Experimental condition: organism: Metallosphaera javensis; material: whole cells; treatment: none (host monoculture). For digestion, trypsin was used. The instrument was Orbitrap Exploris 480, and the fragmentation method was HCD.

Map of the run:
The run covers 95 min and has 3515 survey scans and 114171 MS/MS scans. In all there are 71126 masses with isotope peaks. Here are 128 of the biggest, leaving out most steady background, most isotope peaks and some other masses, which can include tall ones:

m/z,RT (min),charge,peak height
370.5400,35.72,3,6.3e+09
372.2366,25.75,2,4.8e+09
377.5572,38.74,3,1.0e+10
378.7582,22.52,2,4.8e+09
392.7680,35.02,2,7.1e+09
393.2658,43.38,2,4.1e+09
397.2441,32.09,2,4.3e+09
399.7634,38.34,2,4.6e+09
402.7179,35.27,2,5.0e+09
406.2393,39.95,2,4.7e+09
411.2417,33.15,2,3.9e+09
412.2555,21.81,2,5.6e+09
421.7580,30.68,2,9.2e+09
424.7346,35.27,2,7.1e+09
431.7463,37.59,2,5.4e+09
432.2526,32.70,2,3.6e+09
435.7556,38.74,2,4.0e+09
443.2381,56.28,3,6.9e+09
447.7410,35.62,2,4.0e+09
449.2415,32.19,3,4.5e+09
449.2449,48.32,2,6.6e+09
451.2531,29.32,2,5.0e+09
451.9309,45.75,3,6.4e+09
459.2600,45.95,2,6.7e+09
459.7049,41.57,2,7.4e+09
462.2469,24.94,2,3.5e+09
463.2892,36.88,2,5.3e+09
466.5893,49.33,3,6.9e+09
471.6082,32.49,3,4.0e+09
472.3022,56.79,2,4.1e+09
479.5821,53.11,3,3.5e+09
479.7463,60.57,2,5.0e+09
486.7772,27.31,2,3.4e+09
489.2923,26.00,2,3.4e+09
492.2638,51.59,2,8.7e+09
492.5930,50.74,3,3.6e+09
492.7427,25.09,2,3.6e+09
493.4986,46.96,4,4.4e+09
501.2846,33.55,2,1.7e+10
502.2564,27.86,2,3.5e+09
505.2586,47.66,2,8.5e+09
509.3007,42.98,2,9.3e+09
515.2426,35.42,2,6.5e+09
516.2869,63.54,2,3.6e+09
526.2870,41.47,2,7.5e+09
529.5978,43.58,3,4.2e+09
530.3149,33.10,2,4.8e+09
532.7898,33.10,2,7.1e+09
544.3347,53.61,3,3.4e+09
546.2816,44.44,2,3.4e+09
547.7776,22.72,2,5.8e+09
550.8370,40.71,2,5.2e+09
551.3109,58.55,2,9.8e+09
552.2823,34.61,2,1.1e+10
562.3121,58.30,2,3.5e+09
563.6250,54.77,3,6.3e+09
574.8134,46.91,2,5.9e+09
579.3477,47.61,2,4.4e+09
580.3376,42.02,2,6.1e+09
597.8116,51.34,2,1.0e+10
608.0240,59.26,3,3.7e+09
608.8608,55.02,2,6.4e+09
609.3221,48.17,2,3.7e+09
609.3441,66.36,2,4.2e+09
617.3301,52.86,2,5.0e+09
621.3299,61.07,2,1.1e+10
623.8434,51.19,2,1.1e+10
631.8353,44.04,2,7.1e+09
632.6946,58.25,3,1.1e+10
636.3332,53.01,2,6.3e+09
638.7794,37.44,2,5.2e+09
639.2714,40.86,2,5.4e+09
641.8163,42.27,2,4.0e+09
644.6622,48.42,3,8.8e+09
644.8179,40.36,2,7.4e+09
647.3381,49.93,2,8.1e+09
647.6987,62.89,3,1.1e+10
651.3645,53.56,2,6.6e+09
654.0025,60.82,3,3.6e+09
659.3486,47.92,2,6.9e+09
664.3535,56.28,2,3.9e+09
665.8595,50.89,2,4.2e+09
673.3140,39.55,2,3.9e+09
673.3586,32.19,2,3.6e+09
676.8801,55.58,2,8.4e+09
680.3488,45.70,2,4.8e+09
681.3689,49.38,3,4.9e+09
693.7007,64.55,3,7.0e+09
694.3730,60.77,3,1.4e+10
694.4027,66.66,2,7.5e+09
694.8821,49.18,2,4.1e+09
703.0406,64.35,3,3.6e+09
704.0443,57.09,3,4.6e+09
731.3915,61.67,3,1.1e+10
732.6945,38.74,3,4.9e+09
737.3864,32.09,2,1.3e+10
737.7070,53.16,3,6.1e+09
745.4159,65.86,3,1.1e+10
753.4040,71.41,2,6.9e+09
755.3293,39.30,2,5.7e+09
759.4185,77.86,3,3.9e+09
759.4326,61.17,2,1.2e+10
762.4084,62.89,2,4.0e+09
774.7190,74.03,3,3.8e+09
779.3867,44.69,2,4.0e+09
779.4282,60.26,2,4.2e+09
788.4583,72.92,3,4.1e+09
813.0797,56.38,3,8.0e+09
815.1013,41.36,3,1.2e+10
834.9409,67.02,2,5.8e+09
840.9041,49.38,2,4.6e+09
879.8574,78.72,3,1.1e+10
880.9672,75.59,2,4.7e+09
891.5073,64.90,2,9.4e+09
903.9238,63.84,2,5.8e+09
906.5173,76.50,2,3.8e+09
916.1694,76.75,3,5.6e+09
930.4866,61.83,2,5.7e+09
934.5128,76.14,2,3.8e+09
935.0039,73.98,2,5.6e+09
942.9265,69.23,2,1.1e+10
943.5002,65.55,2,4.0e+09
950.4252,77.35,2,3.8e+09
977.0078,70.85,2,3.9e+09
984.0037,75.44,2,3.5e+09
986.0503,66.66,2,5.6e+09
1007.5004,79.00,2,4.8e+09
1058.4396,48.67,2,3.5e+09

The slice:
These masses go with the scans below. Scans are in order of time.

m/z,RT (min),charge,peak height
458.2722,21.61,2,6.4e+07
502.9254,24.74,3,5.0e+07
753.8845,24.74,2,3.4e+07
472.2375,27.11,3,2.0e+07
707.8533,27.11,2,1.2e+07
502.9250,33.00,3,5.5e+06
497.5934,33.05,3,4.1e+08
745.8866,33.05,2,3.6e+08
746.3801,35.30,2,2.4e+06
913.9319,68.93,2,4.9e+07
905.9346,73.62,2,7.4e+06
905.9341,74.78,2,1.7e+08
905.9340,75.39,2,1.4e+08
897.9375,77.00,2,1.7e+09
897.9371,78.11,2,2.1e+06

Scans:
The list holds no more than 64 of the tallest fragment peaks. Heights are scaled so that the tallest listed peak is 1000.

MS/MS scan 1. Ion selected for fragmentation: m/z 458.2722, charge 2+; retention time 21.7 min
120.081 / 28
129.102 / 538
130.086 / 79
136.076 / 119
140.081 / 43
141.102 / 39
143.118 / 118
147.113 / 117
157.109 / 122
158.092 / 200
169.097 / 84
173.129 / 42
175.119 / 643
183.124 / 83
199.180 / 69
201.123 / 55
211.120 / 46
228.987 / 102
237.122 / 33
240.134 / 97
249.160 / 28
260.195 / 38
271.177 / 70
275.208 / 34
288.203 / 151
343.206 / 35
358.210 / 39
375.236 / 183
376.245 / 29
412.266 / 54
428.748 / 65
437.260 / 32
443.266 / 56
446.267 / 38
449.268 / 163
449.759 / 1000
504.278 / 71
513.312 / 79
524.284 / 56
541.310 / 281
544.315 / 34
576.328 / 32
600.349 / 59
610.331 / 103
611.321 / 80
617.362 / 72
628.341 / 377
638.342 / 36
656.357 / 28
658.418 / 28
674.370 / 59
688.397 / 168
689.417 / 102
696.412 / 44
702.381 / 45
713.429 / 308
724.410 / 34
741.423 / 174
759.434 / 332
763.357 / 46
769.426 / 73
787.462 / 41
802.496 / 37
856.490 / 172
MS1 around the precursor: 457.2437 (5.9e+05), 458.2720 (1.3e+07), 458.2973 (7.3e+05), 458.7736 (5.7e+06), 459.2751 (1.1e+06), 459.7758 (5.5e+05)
Peptide: RAALESLR
Estimated probability: 95%
What each peak is:
- y1, 175.12
- y2, 288.20
- y3, 375.24
- y4, 504.28
- y5, 617.36
- y6, 688.40
- y7, 759.43
- b4, 412.27
- b5, 541.31
- b6, 628.34
- b7, 741.42
- y1-H2O, 157.11
- y1-NH3, 158.09
- y2-NH3, 271.18
- y3-NH3, 358.21
- b2-NH3, 211.12
- b5-NH3, 524.28
- b6-H2O, 610.33
- a5, 513.31
- a6, 600.35
- a7, 713.43
- prec-H2O^2, 449.27
- prec-NH3^2, 449.76
- SL-CO internal, 173.13
- SL internal, 201.12

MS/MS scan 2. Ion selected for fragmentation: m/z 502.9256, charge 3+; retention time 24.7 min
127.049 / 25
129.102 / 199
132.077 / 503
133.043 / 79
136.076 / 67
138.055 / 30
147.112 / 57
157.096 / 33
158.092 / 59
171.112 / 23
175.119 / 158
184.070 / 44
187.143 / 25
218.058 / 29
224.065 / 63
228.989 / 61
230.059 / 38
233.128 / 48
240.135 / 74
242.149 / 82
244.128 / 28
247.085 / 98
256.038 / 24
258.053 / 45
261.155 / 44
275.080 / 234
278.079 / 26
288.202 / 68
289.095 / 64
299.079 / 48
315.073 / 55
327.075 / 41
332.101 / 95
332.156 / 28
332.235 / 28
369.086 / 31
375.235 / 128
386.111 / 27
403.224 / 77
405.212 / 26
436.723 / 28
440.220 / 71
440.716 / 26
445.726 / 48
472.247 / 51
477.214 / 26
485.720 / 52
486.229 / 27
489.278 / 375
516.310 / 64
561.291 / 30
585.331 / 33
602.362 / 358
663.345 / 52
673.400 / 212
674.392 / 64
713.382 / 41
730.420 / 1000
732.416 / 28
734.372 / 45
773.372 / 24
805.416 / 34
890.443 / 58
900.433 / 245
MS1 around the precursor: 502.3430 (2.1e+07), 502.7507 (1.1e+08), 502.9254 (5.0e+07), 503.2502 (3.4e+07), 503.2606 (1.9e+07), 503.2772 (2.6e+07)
Peptide: EKPSPYAAM[Oxidation]LAANK
Estimated probability: 90%
What each peak is:
- y1, 147.11
- y2, 261.16
- y4, 403.22
- y5, 516.31
- y6, 663.35
- y7, 734.37
- y8, 805.42
- b7, 773.37
- y1-H2O, 129.10
- y2-NH3, 244.13
- b2-H2O, 240.14
- Y immonium, 136.08

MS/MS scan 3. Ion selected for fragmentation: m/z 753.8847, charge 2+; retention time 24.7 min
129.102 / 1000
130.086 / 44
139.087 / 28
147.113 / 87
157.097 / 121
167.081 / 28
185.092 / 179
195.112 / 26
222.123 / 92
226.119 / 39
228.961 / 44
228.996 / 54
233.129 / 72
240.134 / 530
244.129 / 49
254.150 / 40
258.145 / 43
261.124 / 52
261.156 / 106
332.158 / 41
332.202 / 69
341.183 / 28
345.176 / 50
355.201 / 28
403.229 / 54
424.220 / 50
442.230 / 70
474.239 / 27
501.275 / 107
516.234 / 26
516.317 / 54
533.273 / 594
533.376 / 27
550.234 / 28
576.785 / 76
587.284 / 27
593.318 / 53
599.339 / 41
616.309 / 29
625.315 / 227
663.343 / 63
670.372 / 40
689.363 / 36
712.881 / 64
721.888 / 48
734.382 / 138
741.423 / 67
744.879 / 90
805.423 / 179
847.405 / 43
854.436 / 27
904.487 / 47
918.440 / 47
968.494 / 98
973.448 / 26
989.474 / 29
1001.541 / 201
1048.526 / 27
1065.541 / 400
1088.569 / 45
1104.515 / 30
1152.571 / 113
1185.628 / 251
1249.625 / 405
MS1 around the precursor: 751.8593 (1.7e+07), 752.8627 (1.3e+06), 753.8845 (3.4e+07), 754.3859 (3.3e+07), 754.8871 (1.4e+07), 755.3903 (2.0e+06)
The same neutral mass as scan 2, in a different charge state and at about the same time. The peaks in common include scan 2's y1, y2, y4, y5, y6, y7 and y8.
Peptide: EKPSPYAAM[Oxidation]LAANK
Estimated probability: 99%
What each peak is:
- y1, 147.11
- y2, 261.16
- y4, 403.23
- y5, 516.32
- y6, 663.34
- y7, 734.38
- y8, 805.42
- y9, 968.49
- y10, 1065.54
- y10^2, 533.27
- y11, 1152.57
- y11^2, 576.79
- y12, 1249.63
- y12^2, 625.32
- y13^2, 689.36
- b2, 258.15
- b3, 355.20
- b4, 442.23
- y1-H2O, 129.10
- y1-NH3, 130.09
- y2-NH3, 244.13
- y8-CH4SO, 741.42
- y9-CH4SO, 904.49
- y10-CH4SO, 1001.54
- y10-CH4SO^2, 501.28
- y11-CH4SO, 1088.57
- y12-CH4SO, 1185.63
- y12-CH4SO^2, 593.32
- y12-H2O^2, 616.31
- b2-H2O, 240.13
- b4-H2O, 424.22
- b9-H2O, 973.45
- prec-CH4SO^2, 721.89
- prec-H2O^2, 744.88
- PS-CO internal, 157.10
- PS-H2O internal, 167.08
- PS internal, 185.09
- PY-CO internal, 233.13
- PY internal, 261.12
- PYA internal, 332.16
- PYAAM[Oxidation] internal, 550.23
- PSPYAA internal, 587.28

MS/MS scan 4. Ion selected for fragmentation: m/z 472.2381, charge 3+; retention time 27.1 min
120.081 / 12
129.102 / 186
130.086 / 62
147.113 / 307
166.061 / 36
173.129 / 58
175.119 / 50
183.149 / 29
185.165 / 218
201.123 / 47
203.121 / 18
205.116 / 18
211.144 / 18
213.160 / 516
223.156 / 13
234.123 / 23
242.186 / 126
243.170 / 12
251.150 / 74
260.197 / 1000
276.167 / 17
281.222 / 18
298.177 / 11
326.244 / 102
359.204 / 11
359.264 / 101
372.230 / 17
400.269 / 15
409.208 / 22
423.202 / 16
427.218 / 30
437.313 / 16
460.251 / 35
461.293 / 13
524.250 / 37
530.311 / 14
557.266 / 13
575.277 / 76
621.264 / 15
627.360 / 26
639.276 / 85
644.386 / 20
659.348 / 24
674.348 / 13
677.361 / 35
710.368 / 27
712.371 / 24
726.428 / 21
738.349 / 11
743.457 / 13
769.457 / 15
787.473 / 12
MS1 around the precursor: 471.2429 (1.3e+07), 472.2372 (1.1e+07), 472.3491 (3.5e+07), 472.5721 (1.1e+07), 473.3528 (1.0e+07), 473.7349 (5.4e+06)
Peptide: IHPLSEVDTM[Oxidation]TR
Estimated probability: 90%
What each peak is:
- y1, 175.12
- y2, 276.17
- y3, 423.20
- y4, 524.25
- y5, 639.28
- y6, 738.35
- b2, 251.15
- b6, 677.36
- y3-CH4SO, 359.20
- y4-CH4SO, 460.25
- y5-CH4SO, 575.28
- y5-H2O, 621.26
- y6-CH4SO, 674.35
- b5-H2O, 530.31
- b6-H2O, 659.35
- a2, 223.16

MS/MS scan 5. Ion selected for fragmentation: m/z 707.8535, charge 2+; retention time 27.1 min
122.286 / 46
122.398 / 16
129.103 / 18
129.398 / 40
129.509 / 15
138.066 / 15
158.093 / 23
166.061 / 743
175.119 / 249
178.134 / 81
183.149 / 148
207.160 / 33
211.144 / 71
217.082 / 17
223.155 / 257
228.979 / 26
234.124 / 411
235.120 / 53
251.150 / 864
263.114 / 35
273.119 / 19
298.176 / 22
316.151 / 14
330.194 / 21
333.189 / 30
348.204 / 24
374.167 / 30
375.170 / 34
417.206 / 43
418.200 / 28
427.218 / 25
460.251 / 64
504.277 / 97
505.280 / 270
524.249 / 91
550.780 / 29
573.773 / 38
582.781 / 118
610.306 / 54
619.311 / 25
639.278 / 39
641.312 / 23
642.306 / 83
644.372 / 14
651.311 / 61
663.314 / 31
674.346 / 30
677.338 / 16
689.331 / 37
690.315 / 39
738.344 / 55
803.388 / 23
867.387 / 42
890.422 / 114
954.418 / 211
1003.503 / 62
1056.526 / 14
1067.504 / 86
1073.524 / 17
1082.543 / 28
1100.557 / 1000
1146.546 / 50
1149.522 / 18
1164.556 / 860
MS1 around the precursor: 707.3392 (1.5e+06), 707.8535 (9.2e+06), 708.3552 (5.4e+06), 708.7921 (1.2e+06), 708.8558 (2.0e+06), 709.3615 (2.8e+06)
Same neutral mass as scan 4, in a different charge state and at about the same time. Recurring here: that scan's b2, y1, y4, y5 and y6.
Peptide: IHPLSEVDTM[Oxidation]TR
Estimated probability: 99%
What each peak is:
- y1, 175.12
- y4, 524.25
- y5, 639.28
- y6, 738.34
- y7, 867.39
- y8, 954.42
- y9, 1067.50
- y10, 1164.56
- y10^2, 582.78
- y11^2, 651.31
- b2, 251.15
- b3, 348.20
- y1-NH3, 158.09
- y4-CH4SO, 460.25
- y6-CH4SO, 674.35
- y7-CH4SO, 803.39
- y8-CH4SO, 890.42
- y9-CH4SO, 1003.50
- y10-CH4SO, 1100.56
- y10-H2O, 1146.55
- y10-CH4SO^2, 550.78
- y10-H2O^2, 573.77
- y11-CH4SO^2, 619.31
- y11-H2O^2, 642.31
- b3-H2O, 330.19
- a2, 223.16
- PL-CO internal, 183.15
- PL internal, 211.14
- SE internal, 217.08
- HP internal, 235.12
- PLS internal, 298.18
- SEV internal, 316.15
- PLSE internal, 427.22
- PLSEVD internal, 641.31

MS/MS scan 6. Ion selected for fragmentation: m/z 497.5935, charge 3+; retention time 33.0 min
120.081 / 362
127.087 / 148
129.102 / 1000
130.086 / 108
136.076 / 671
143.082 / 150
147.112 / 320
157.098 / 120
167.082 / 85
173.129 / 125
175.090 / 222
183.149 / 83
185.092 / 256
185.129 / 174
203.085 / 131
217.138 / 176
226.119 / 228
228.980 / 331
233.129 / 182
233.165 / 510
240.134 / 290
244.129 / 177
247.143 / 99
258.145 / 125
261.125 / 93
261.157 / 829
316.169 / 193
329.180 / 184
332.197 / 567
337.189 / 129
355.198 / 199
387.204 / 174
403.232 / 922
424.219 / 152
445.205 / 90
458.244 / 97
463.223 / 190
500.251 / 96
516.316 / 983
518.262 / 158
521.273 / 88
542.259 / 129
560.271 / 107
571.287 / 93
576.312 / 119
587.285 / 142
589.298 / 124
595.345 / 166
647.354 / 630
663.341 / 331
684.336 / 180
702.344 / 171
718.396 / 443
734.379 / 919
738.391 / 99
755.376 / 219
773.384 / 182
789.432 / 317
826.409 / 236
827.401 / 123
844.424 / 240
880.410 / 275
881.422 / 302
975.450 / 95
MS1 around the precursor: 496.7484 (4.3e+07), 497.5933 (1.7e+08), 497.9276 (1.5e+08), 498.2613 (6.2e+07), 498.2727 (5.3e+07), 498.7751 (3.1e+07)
Relative to scan 3, the neutral mass is about 16.00 Da lighter. The peaks in common include scan 3's b2, b3, y1, y2, y4 and y5. Shifted by that mass: that scan's y6 to 647.35, y7 to 718.40, y8 to 789.43.
Peptide: EKPSPYAAMLAANK
Estimated probability: 99%
What each peak is:
- y1, 147.11
- y2, 261.16
- y3, 332.20
- y4, 403.23
- y5, 516.32
- y6, 647.35
- y7, 718.40
- y8, 789.43
- b2, 258.15
- b3, 355.20
- b6, 702.34
- b7, 773.38
- b8, 844.42
- b9, 975.45
- y1-H2O, 129.10
- y1-NH3, 130.09
- y2-NH3, 244.13
- y11-NH3^2, 560.27
- b2-H2O, 240.13
- b3-H2O, 337.19
- b4-H2O, 424.22
- b5-H2O, 521.27
- b6-H2O, 684.34
- b7-H2O, 755.38
- b8-H2O, 826.41
- b8-NH3, 827.40
- b11-H2O^2, 571.29
- AA internal, 143.08
- PS-CO internal, 157.10
- PS-H2O internal, 167.08
- AM-CO internal, 175.09
- PS internal, 185.09
- LA internal, 185.13
- AM internal, 203.09
- PY-CO internal, 233.13
- PY internal, 261.13
- AML internal, 316.17
- AAML internal, 387.20
- PSPYAA internal, 587.29
- Y immonium, 136.08

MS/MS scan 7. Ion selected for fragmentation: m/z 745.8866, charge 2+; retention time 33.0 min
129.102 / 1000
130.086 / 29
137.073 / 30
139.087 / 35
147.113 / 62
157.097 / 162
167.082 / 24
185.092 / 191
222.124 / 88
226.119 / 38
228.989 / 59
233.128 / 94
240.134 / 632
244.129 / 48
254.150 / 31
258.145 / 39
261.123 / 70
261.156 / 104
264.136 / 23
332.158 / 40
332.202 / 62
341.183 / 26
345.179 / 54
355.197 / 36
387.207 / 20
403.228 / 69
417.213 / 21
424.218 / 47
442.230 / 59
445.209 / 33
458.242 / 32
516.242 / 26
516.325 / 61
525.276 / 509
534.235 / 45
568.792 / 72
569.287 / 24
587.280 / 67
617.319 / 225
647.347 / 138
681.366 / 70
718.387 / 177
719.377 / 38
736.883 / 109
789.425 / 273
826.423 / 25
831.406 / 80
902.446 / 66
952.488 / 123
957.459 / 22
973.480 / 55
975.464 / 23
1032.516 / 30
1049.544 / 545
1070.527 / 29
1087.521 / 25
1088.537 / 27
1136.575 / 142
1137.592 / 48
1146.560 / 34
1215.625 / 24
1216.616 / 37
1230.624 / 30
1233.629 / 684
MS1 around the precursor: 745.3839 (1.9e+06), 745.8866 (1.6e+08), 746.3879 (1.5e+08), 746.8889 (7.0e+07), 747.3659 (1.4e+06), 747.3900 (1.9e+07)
Same neutral mass as scan 6, in a different charge state and at about the same time. Recurring here: scan 6's b3, b9, y1, y2, y4, y6, y7 and y8.
Peptide: EKPSPYAAMLAANK
Estimated probability: 99%
What each peak is:
- y1, 147.11
- y2, 261.16
- y4, 403.23
- y6, 647.35
- y7, 718.39
- y8, 789.43
- y9, 952.49
- y10, 1049.54
- y10^2, 525.28
- y11, 1136.58
- y11^2, 568.79
- y12, 1233.63
- y12^2, 617.32
- y13^2, 681.37
- b2, 258.15
- b3, 355.20
- b4, 442.23
- b9, 975.46
- b10, 1088.54
- b12, 1230.62
- y1-H2O, 129.10
- y1-NH3, 130.09
- y2-NH3, 244.13
- y10-NH3, 1032.52
- y12-H2O, 1215.63
- y12-NH3, 1216.62
- b2-H2O, 240.13
- b4-H2O, 424.22
- b9-H2O, 957.46
- b10-H2O, 1070.53
- prec-H2O^2, 736.88
- PS-CO internal, 157.10
- PS-H2O internal, 167.08
- PS internal, 185.09
- PY-CO internal, 233.13
- PY internal, 261.12
- PYA internal, 332.16
- AAML internal, 387.21
- PSPY internal, 445.21
- PSPYA internal, 516.24
- PYAAM internal, 534.24
- PSPYAA internal, 587.28

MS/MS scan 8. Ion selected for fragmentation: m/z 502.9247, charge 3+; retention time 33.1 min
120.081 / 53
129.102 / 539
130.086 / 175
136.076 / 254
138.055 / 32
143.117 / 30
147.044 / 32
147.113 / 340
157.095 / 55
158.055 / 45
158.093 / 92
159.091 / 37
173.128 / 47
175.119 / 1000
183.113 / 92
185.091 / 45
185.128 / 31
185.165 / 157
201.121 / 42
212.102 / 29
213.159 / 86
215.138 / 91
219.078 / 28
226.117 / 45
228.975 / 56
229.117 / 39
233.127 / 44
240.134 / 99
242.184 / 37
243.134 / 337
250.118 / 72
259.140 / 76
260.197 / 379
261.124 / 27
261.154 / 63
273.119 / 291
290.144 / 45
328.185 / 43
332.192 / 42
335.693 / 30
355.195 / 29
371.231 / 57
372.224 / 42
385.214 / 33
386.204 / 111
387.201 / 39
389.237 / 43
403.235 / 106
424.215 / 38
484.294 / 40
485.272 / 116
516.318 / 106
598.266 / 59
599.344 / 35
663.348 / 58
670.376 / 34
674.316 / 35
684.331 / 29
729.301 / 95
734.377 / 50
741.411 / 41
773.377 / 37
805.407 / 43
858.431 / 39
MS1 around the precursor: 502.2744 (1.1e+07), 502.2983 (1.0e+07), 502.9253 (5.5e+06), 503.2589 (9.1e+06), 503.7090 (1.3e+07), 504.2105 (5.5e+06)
Same neutral mass as scan 3, in a different charge state, but 8 min later. Recurring here: scan 3's b3, y1, y2, y4, y5, y6 and y7.
Peptide: EKPSPYAAM[Oxidation]LAANK
Estimated probability: 99%
What each peak is:
- y1, 147.11
- y2, 261.15
- y3, 332.19
- y4, 403.24
- y5, 516.32
- y6, 663.35
- y7, 734.38
- b3, 355.20
- b7, 773.38
- b7^2, 387.20
- y1-H2O, 129.10
- y1-NH3, 130.09
- y4-NH3, 386.20
- b2-H2O, 240.13
- b4-H2O, 424.22
- b6-H2O, 684.33
- Y immonium, 136.08

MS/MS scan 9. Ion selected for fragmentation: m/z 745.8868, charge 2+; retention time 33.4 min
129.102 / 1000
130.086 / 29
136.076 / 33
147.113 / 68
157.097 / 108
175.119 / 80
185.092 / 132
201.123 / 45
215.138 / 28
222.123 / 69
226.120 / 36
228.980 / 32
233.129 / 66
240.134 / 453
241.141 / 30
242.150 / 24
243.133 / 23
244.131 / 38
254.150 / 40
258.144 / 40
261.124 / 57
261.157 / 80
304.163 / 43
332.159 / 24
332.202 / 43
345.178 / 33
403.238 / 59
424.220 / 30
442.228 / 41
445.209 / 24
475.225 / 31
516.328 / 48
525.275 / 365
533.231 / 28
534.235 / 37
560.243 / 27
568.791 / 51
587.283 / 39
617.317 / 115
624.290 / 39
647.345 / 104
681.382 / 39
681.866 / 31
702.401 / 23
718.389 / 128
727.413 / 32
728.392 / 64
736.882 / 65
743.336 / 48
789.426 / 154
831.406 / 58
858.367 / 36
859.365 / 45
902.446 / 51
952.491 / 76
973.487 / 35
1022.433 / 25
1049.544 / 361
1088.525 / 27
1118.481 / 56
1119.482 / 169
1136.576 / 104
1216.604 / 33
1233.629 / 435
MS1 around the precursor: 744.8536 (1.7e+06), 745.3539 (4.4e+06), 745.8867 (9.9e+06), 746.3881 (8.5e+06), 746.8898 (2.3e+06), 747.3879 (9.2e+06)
Same neutral mass as scan 6, at another charge and at about the same time. Shared peaks include scan 6's b2, y1, y2, y6, y7 and y8.
Peptide: EKPSPYAAMLAANK
Estimated probability: 99%
What each peak is:
- y1, 147.11
- y2, 261.16
- y6, 647.35
- y7, 718.39
- y8, 789.43
- y9, 952.49
- y10, 1049.54
- y10^2, 525.28
- y11, 1136.58
- y11^2, 568.79
- y12, 1233.63
- y12^2, 617.32
- b2, 258.14
- b4, 442.23
- y1-H2O, 129.10
- y1-NH3, 130.09
- y2-NH3, 244.13
- y12-NH3, 1216.60
- b2-H2O, 240.13
- b4-H2O, 424.22
- prec-H2O^2, 736.88
- PS-CO internal, 157.10
- PS internal, 185.09
- PY-CO internal, 233.13
- PY internal, 261.12
- PYA internal, 332.16
- PSPY internal, 445.21
- PYAAM internal, 534.24
- PSPYAA internal, 587.28
- Y immonium, 136.08

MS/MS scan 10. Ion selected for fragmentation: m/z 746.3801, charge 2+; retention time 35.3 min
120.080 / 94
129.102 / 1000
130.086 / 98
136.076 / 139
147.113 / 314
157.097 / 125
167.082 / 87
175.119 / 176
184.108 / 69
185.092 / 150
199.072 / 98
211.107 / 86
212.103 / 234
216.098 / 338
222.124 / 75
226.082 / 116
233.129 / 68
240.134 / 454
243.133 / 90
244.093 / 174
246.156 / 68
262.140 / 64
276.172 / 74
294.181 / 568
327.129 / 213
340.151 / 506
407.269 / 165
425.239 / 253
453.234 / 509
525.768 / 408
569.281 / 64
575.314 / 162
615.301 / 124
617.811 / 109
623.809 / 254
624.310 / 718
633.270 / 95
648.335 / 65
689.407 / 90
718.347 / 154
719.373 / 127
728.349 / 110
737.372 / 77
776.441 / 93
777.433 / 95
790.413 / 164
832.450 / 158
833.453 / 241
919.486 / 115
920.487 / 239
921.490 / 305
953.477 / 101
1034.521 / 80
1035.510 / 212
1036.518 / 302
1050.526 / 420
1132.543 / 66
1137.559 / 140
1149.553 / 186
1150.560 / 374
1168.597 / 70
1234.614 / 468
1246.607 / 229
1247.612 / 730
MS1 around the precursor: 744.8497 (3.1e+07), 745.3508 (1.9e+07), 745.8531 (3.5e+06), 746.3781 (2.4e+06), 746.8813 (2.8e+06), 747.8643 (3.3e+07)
Relative to scan 9, the neutral mass is about 0.99 Da heavier. The peaks in common include that scan's y1. Shifted by that mass: that scan's y2 to 262.14, y6 to 648.34, y7 to 719.37, y8 to 790.41, y9 to 953.48.
Peptide: EKPSPYAAMLAAN[Deamidated]K
Estimated probability: 98%
What each peak is:
- y1, 147.11
- y2, 262.14
- y6, 648.34
- y7, 719.37
- y8, 790.41
- y9, 953.48
- y10, 1050.53
- y10^2, 525.77
- y11, 1137.56
- y11^2, 569.28
- y12, 1234.61
- y12^2, 617.81
- y1-H2O, 129.10
- y1-NH3, 130.09
- b2-H2O, 240.13
- prec-H2O^2, 737.37
- Y immonium, 136.08

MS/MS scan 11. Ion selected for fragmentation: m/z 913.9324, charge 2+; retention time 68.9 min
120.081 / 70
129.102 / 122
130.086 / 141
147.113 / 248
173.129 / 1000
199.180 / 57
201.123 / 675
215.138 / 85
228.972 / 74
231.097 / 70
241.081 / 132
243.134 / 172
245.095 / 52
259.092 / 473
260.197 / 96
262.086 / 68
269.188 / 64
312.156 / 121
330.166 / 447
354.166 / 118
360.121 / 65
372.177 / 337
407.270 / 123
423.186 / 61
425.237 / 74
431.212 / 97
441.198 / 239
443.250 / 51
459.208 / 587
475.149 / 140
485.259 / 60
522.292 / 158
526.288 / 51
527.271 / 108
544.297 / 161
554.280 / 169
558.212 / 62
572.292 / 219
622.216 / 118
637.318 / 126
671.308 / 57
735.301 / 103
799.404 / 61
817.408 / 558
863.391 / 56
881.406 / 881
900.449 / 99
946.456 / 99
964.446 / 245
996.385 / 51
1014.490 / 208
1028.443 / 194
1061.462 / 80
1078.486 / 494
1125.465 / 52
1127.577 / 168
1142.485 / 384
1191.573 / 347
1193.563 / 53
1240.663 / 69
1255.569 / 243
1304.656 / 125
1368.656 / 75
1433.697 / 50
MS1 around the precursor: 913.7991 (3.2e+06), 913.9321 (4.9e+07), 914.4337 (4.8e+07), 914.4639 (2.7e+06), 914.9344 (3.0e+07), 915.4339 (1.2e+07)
Peptide: SLEELLNM[Oxidation]PM[Oxidation]DDFIK
Estimated probability: 99%
What each peak is:
- y1, 147.11
- y2, 260.20
- y4, 522.29
- y5, 637.32
- y7, 881.41
- y8, 1028.44
- y9, 1142.49
- y10, 1255.57
- y11, 1368.66
- b2, 201.12
- b3, 330.17
- b4, 459.21
- b5, 572.29
- b8, 946.46
- y1-H2O, 129.10
- y1-NH3, 130.09
- y7-CH4SO, 817.41
- y7-H2O, 863.39
- y8-CH4SO, 964.45
- y9-CH4SO, 1078.49
- y9-NH3, 1125.47
- y10-CH4SO, 1191.57
- y11-CH4SO, 1304.66
- y12-CH4SO, 1433.70
- b3-H2O, 312.16
- b4-H2O, 441.20
- b5-H2O, 554.28
- a2, 173.13
- a4, 431.21
- a5, 544.30
- LE-CO internal, 215.14
- EE-CO internal, 231.10
- EE-H2O internal, 241.08
- LE internal, 243.13
- M[Oxidation]P internal, 245.10
- EE internal, 259.09
- NM[Oxidation] internal, 262.09
- LEE-H2O internal, 354.17
- PM[Oxidation]D internal, 360.12
- LEE internal, 372.18
- PM[Oxidation]DD internal, 475.15
- LEEL internal, 485.26
- PM[Oxidation]DDF internal, 622.22
- PM[Oxidation]DDFI internal, 735.30
- F immonium, 120.08

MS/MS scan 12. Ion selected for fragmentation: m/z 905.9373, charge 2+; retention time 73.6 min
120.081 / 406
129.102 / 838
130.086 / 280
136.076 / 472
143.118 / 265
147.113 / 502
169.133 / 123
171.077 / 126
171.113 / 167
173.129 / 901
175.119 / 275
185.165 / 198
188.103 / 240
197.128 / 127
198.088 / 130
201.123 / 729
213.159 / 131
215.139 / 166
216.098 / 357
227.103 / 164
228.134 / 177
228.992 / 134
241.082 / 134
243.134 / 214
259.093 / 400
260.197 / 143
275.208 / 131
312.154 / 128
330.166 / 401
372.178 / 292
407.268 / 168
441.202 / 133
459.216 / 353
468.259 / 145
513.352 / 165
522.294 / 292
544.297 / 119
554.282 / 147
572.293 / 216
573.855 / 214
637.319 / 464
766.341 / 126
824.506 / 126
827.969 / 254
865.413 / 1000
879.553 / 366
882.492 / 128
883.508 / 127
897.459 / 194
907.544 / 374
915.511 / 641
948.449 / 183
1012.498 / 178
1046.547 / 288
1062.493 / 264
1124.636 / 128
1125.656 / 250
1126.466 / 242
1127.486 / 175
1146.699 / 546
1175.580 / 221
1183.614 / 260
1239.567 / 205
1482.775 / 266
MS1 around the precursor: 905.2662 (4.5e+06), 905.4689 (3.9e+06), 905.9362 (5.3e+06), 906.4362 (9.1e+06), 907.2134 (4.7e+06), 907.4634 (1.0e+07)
Relative to scan 11, the neutral mass is about 15.99 Da lighter. Shared peaks include scan 11's b2, b3, b5, y1, y2, y4 and y5. Moved by the same mass: that scan's y7 to 865.41, y10 to 1239.57.
Peptide: SLEELLNM[Oxidation]PMDDFIK
Estimated probability: 99%
What each peak is:
- y1, 147.11
- y2, 260.20
- y3, 407.27
- y4, 522.29
- y5, 637.32
- y7, 865.41
- y10, 1239.57
- b2, 201.12
- b3, 330.17
- b5, 572.29
- y1-H2O, 129.10
- y1-NH3, 130.09
- y8-CH4SO, 948.45
- y9-CH4SO, 1062.49
- y10-CH4SO, 1175.58
- b3-H2O, 312.15
- b4-H2O, 441.20
- b5-H2O, 554.28
- a2, 173.13
- a5, 544.30
- LEE internal, 372.18
- F immonium, 120.08

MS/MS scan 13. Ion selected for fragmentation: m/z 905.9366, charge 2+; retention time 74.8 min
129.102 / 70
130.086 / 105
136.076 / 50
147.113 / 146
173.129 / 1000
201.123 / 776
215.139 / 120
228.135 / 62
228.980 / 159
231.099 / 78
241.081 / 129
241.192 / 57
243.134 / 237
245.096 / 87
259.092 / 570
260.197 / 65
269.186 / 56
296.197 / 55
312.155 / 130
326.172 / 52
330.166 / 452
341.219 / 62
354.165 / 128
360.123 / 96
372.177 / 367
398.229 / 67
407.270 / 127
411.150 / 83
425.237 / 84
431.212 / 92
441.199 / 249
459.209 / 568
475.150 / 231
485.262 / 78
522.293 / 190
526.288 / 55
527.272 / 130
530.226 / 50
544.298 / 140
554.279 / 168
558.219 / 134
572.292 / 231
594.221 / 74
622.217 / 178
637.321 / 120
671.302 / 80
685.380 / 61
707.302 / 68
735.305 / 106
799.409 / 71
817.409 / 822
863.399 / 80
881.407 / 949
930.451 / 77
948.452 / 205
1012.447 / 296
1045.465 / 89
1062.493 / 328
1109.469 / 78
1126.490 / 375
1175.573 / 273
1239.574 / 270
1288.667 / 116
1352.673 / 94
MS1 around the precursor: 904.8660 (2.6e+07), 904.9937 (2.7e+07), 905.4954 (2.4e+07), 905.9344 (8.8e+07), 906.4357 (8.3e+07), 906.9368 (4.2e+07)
Same precursor as scan 12. A modification may sit on another residue here, which would move the fragments between the two sites. Shared peaks include scan 12's b3, b5, y1, y2, y3, y4, y5 and y10.
Peptide: SLEELLNMPM[Oxidation]DDFIK
Estimated probability: 99%
What each peak is:
- y1, 147.11
- y2, 260.20
- y3, 407.27
- y4, 522.29
- y5, 637.32
- y7, 881.41
- y8, 1012.45
- y9, 1126.49
- y10, 1239.57
- b2, 201.12
- b3, 330.17
- b4, 459.21
- b5, 572.29
- b6, 685.38
- b8, 930.45
- y1-H2O, 129.10
- y1-NH3, 130.09
- y7-CH4SO, 817.41
- y7-H2O, 863.40
- y8-CH4SO, 948.45
- y9-CH4SO, 1062.49
- y9-NH3, 1109.47
- y10-CH4SO, 1175.57
- y11-CH4SO, 1288.67
- b3-H2O, 312.16
- b5-H2O, 554.28
- a2, 173.13
- a4, 431.21
- a5, 544.30
- LE-CO internal, 215.14
- LN internal, 228.14
- EE-CO internal, 231.10
- EE-H2O internal, 241.08
- LE internal, 243.13
- PM[Oxidation] internal, 245.10
- EE internal, 259.09
- LLN internal, 341.22
- LEE-H2O internal, 354.17
- PM[Oxidation]D internal, 360.12
- LEE internal, 372.18
- PM[Oxidation]DD internal, 475.15
- LEEL internal, 485.26
- PM[Oxidation]DDF internal, 622.22
- PM[Oxidation]DDFI internal, 735.31

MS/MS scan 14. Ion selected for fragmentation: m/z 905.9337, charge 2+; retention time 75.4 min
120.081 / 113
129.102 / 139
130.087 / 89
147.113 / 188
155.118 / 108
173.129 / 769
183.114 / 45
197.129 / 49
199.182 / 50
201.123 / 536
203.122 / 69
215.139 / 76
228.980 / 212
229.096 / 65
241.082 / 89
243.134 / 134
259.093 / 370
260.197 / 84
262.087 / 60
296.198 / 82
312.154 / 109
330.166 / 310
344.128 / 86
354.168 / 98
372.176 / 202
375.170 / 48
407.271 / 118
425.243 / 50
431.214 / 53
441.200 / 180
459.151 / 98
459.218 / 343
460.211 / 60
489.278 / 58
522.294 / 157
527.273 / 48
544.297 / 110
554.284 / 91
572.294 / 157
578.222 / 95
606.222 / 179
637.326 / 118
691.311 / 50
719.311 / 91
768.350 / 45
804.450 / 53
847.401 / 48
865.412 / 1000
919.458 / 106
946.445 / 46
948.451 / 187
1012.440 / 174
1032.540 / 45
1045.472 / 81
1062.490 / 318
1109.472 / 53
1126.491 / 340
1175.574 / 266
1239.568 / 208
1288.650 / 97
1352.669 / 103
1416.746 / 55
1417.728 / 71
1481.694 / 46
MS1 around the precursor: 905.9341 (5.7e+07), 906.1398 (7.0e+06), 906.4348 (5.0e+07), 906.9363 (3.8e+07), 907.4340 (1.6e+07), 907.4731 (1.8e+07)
The same precursor as scan 13. A modification may sit on another residue here, which would move the fragments between the two sites. The peaks in common include that scan's y1, y2, y3, y4, y5, y8, y9 and y10.
Peptide: SLEELLNM[Oxidation]PMDDFIK
Estimated probability: 99%
What each peak is:
- y1, 147.11
- y2, 260.20
- y3, 407.27
- y4, 522.29
- y5, 637.33
- y6, 768.35
- y7, 865.41
- y8, 1012.44
- y9, 1126.49
- y10, 1239.57
- y11, 1352.67
- y12, 1481.69
- b2, 201.12
- b3, 330.17
- b5, 572.29
- b8, 946.45
- y1-H2O, 129.10
- y1-NH3, 130.09
- y7-H2O, 847.40
- y8-CH4SO, 948.45
- y9-CH4SO, 1062.49
- y9-NH3, 1109.47
- y10-CH4SO, 1175.57
- b2-H2O, 183.11
- b3-H2O, 312.15
- b4-H2O, 441.20
- b5-H2O, 554.28
- a2, 173.13
- a5, 544.30
- LE-CO internal, 215.14
- EE-H2O internal, 241.08
- LE internal, 243.13
- EE internal, 259.09
- NM[Oxidation] internal, 262.09
- PMD internal, 344.13
- LEE-H2O internal, 354.17
- LEE internal, 372.18
- LNM[Oxidation] internal, 375.17
- PMDD internal, 459.15
- PMDDF internal, 606.22
- PMDDFI internal, 719.31
- F immonium, 120.08

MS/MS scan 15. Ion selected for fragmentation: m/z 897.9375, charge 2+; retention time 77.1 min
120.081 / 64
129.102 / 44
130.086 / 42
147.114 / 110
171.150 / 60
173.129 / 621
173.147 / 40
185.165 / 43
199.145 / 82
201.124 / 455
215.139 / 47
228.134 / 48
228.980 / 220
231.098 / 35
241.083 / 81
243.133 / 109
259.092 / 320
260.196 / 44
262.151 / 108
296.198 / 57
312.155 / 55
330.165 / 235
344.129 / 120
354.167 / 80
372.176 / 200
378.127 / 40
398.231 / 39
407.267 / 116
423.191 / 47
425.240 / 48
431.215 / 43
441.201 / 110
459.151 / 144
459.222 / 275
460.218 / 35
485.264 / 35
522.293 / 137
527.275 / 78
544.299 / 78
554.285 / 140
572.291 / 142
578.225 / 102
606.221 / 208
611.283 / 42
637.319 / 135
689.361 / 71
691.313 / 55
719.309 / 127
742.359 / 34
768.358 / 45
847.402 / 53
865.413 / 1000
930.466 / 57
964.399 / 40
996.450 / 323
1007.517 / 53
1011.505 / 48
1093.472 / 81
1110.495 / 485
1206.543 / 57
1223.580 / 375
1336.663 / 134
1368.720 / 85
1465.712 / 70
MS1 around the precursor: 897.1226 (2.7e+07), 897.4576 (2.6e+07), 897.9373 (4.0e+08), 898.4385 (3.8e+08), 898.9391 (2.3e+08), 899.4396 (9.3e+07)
Against scan 14, this peptide measures about 15.99 Da lighter. Recurring here: that scan's b5, y1, y2, y3, y4, y5, y6 and y7. Moved by the same mass: scan 14's b8 to 930.47, y8 to 996.45, y9 to 1110.50, y10 to 1223.58, y11 to 1336.66.
Peptide: SLEELLNMPMDDFIK
Estimated probability: 99%
What each peak is:
- y1, 147.11
- y2, 260.20
- y3, 407.27
- y4, 522.29
- y5, 637.32
- y6, 768.36
- y7, 865.41
- y8, 996.45
- y9, 1110.50
- y10, 1223.58
- y11, 1336.66
- y12, 1465.71
- b2, 201.12
- b3, 330.17
- b5, 572.29
- b8, 930.47
- y1-H2O, 129.10
- y1-NH3, 130.09
- y7-H2O, 847.40
- y9-NH3, 1093.47
- y10-NH3, 1206.54
- b3-H2O, 312.16
- b4-H2O, 441.20
- b5-H2O, 554.29
- a2, 173.13
- a5, 544.30
- LE-CO internal, 215.14
- LN internal, 228.13
- EE-CO internal, 231.10
- EE-H2O internal, 241.08
- LE internal, 243.13
- EE internal, 259.09
- PMD internal, 344.13
- LEE-H2O internal, 354.17
- LEE internal, 372.18
- DDF internal, 378.13
- PMDD internal, 459.15
- LEEL internal, 485.26
- PMDDF internal, 606.22
- PMDDFI internal, 719.31
- F immonium, 120.08

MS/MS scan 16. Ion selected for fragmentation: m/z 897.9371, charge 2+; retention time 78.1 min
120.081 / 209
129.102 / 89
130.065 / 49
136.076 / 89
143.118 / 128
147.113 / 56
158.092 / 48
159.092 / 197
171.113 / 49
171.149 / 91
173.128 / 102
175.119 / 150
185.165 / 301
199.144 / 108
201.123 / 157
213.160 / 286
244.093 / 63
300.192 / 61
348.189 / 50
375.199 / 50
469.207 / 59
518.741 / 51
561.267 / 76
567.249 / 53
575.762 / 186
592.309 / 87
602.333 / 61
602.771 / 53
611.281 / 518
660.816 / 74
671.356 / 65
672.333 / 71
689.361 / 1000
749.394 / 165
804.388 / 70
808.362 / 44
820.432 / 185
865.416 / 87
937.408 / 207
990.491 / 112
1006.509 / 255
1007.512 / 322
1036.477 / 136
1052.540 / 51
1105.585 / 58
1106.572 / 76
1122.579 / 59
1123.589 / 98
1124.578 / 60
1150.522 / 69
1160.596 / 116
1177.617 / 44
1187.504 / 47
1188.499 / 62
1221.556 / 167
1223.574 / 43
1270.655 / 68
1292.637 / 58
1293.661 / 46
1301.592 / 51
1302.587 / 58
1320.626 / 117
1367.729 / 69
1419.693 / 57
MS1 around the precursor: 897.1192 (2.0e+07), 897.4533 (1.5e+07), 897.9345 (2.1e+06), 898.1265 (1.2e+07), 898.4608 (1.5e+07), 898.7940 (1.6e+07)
The same precursor as scan 15. The peaks in common include that scan's b2, y1, y7 and y10.
Peptide: SLEELLNMPMDDFIK
Estimated probability: 90%
What each peak is:
- y1, 147.11
- y7, 865.42
- y10, 1223.57
- b2, 201.12
- y1-H2O, 129.10
- a2, 173.13
- F immonium, 120.08

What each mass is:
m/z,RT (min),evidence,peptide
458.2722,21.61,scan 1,RAALESLR
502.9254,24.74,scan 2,EKPSPYAAM[Oxidation]LAANK
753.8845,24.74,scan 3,EKPSPYAAM[Oxidation]LAANK
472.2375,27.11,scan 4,IHPLSEVDTM[Oxidation]TR
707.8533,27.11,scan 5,IHPLSEVDTM[Oxidation]TR
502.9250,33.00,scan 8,EKPSPYAAM[Oxidation]LAANK
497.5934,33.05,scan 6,EKPSPYAAMLAANK
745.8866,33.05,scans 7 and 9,EKPSPYAAMLAANK
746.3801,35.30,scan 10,EKPSPYAAMLAAN[Deamidated]K
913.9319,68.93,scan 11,SLEELLNM[Oxidation]PM[Oxidation]DDFIK
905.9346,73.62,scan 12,SLEELLNM[Oxidation]PMDDFIK
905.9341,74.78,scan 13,SLEELLNMPM[Oxidation]DDFIK
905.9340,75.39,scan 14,SLEELLNM[Oxidation]PMDDFIK
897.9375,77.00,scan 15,SLEELLNMPMDDFIK
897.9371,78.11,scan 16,SLEELLNMPMDDFIK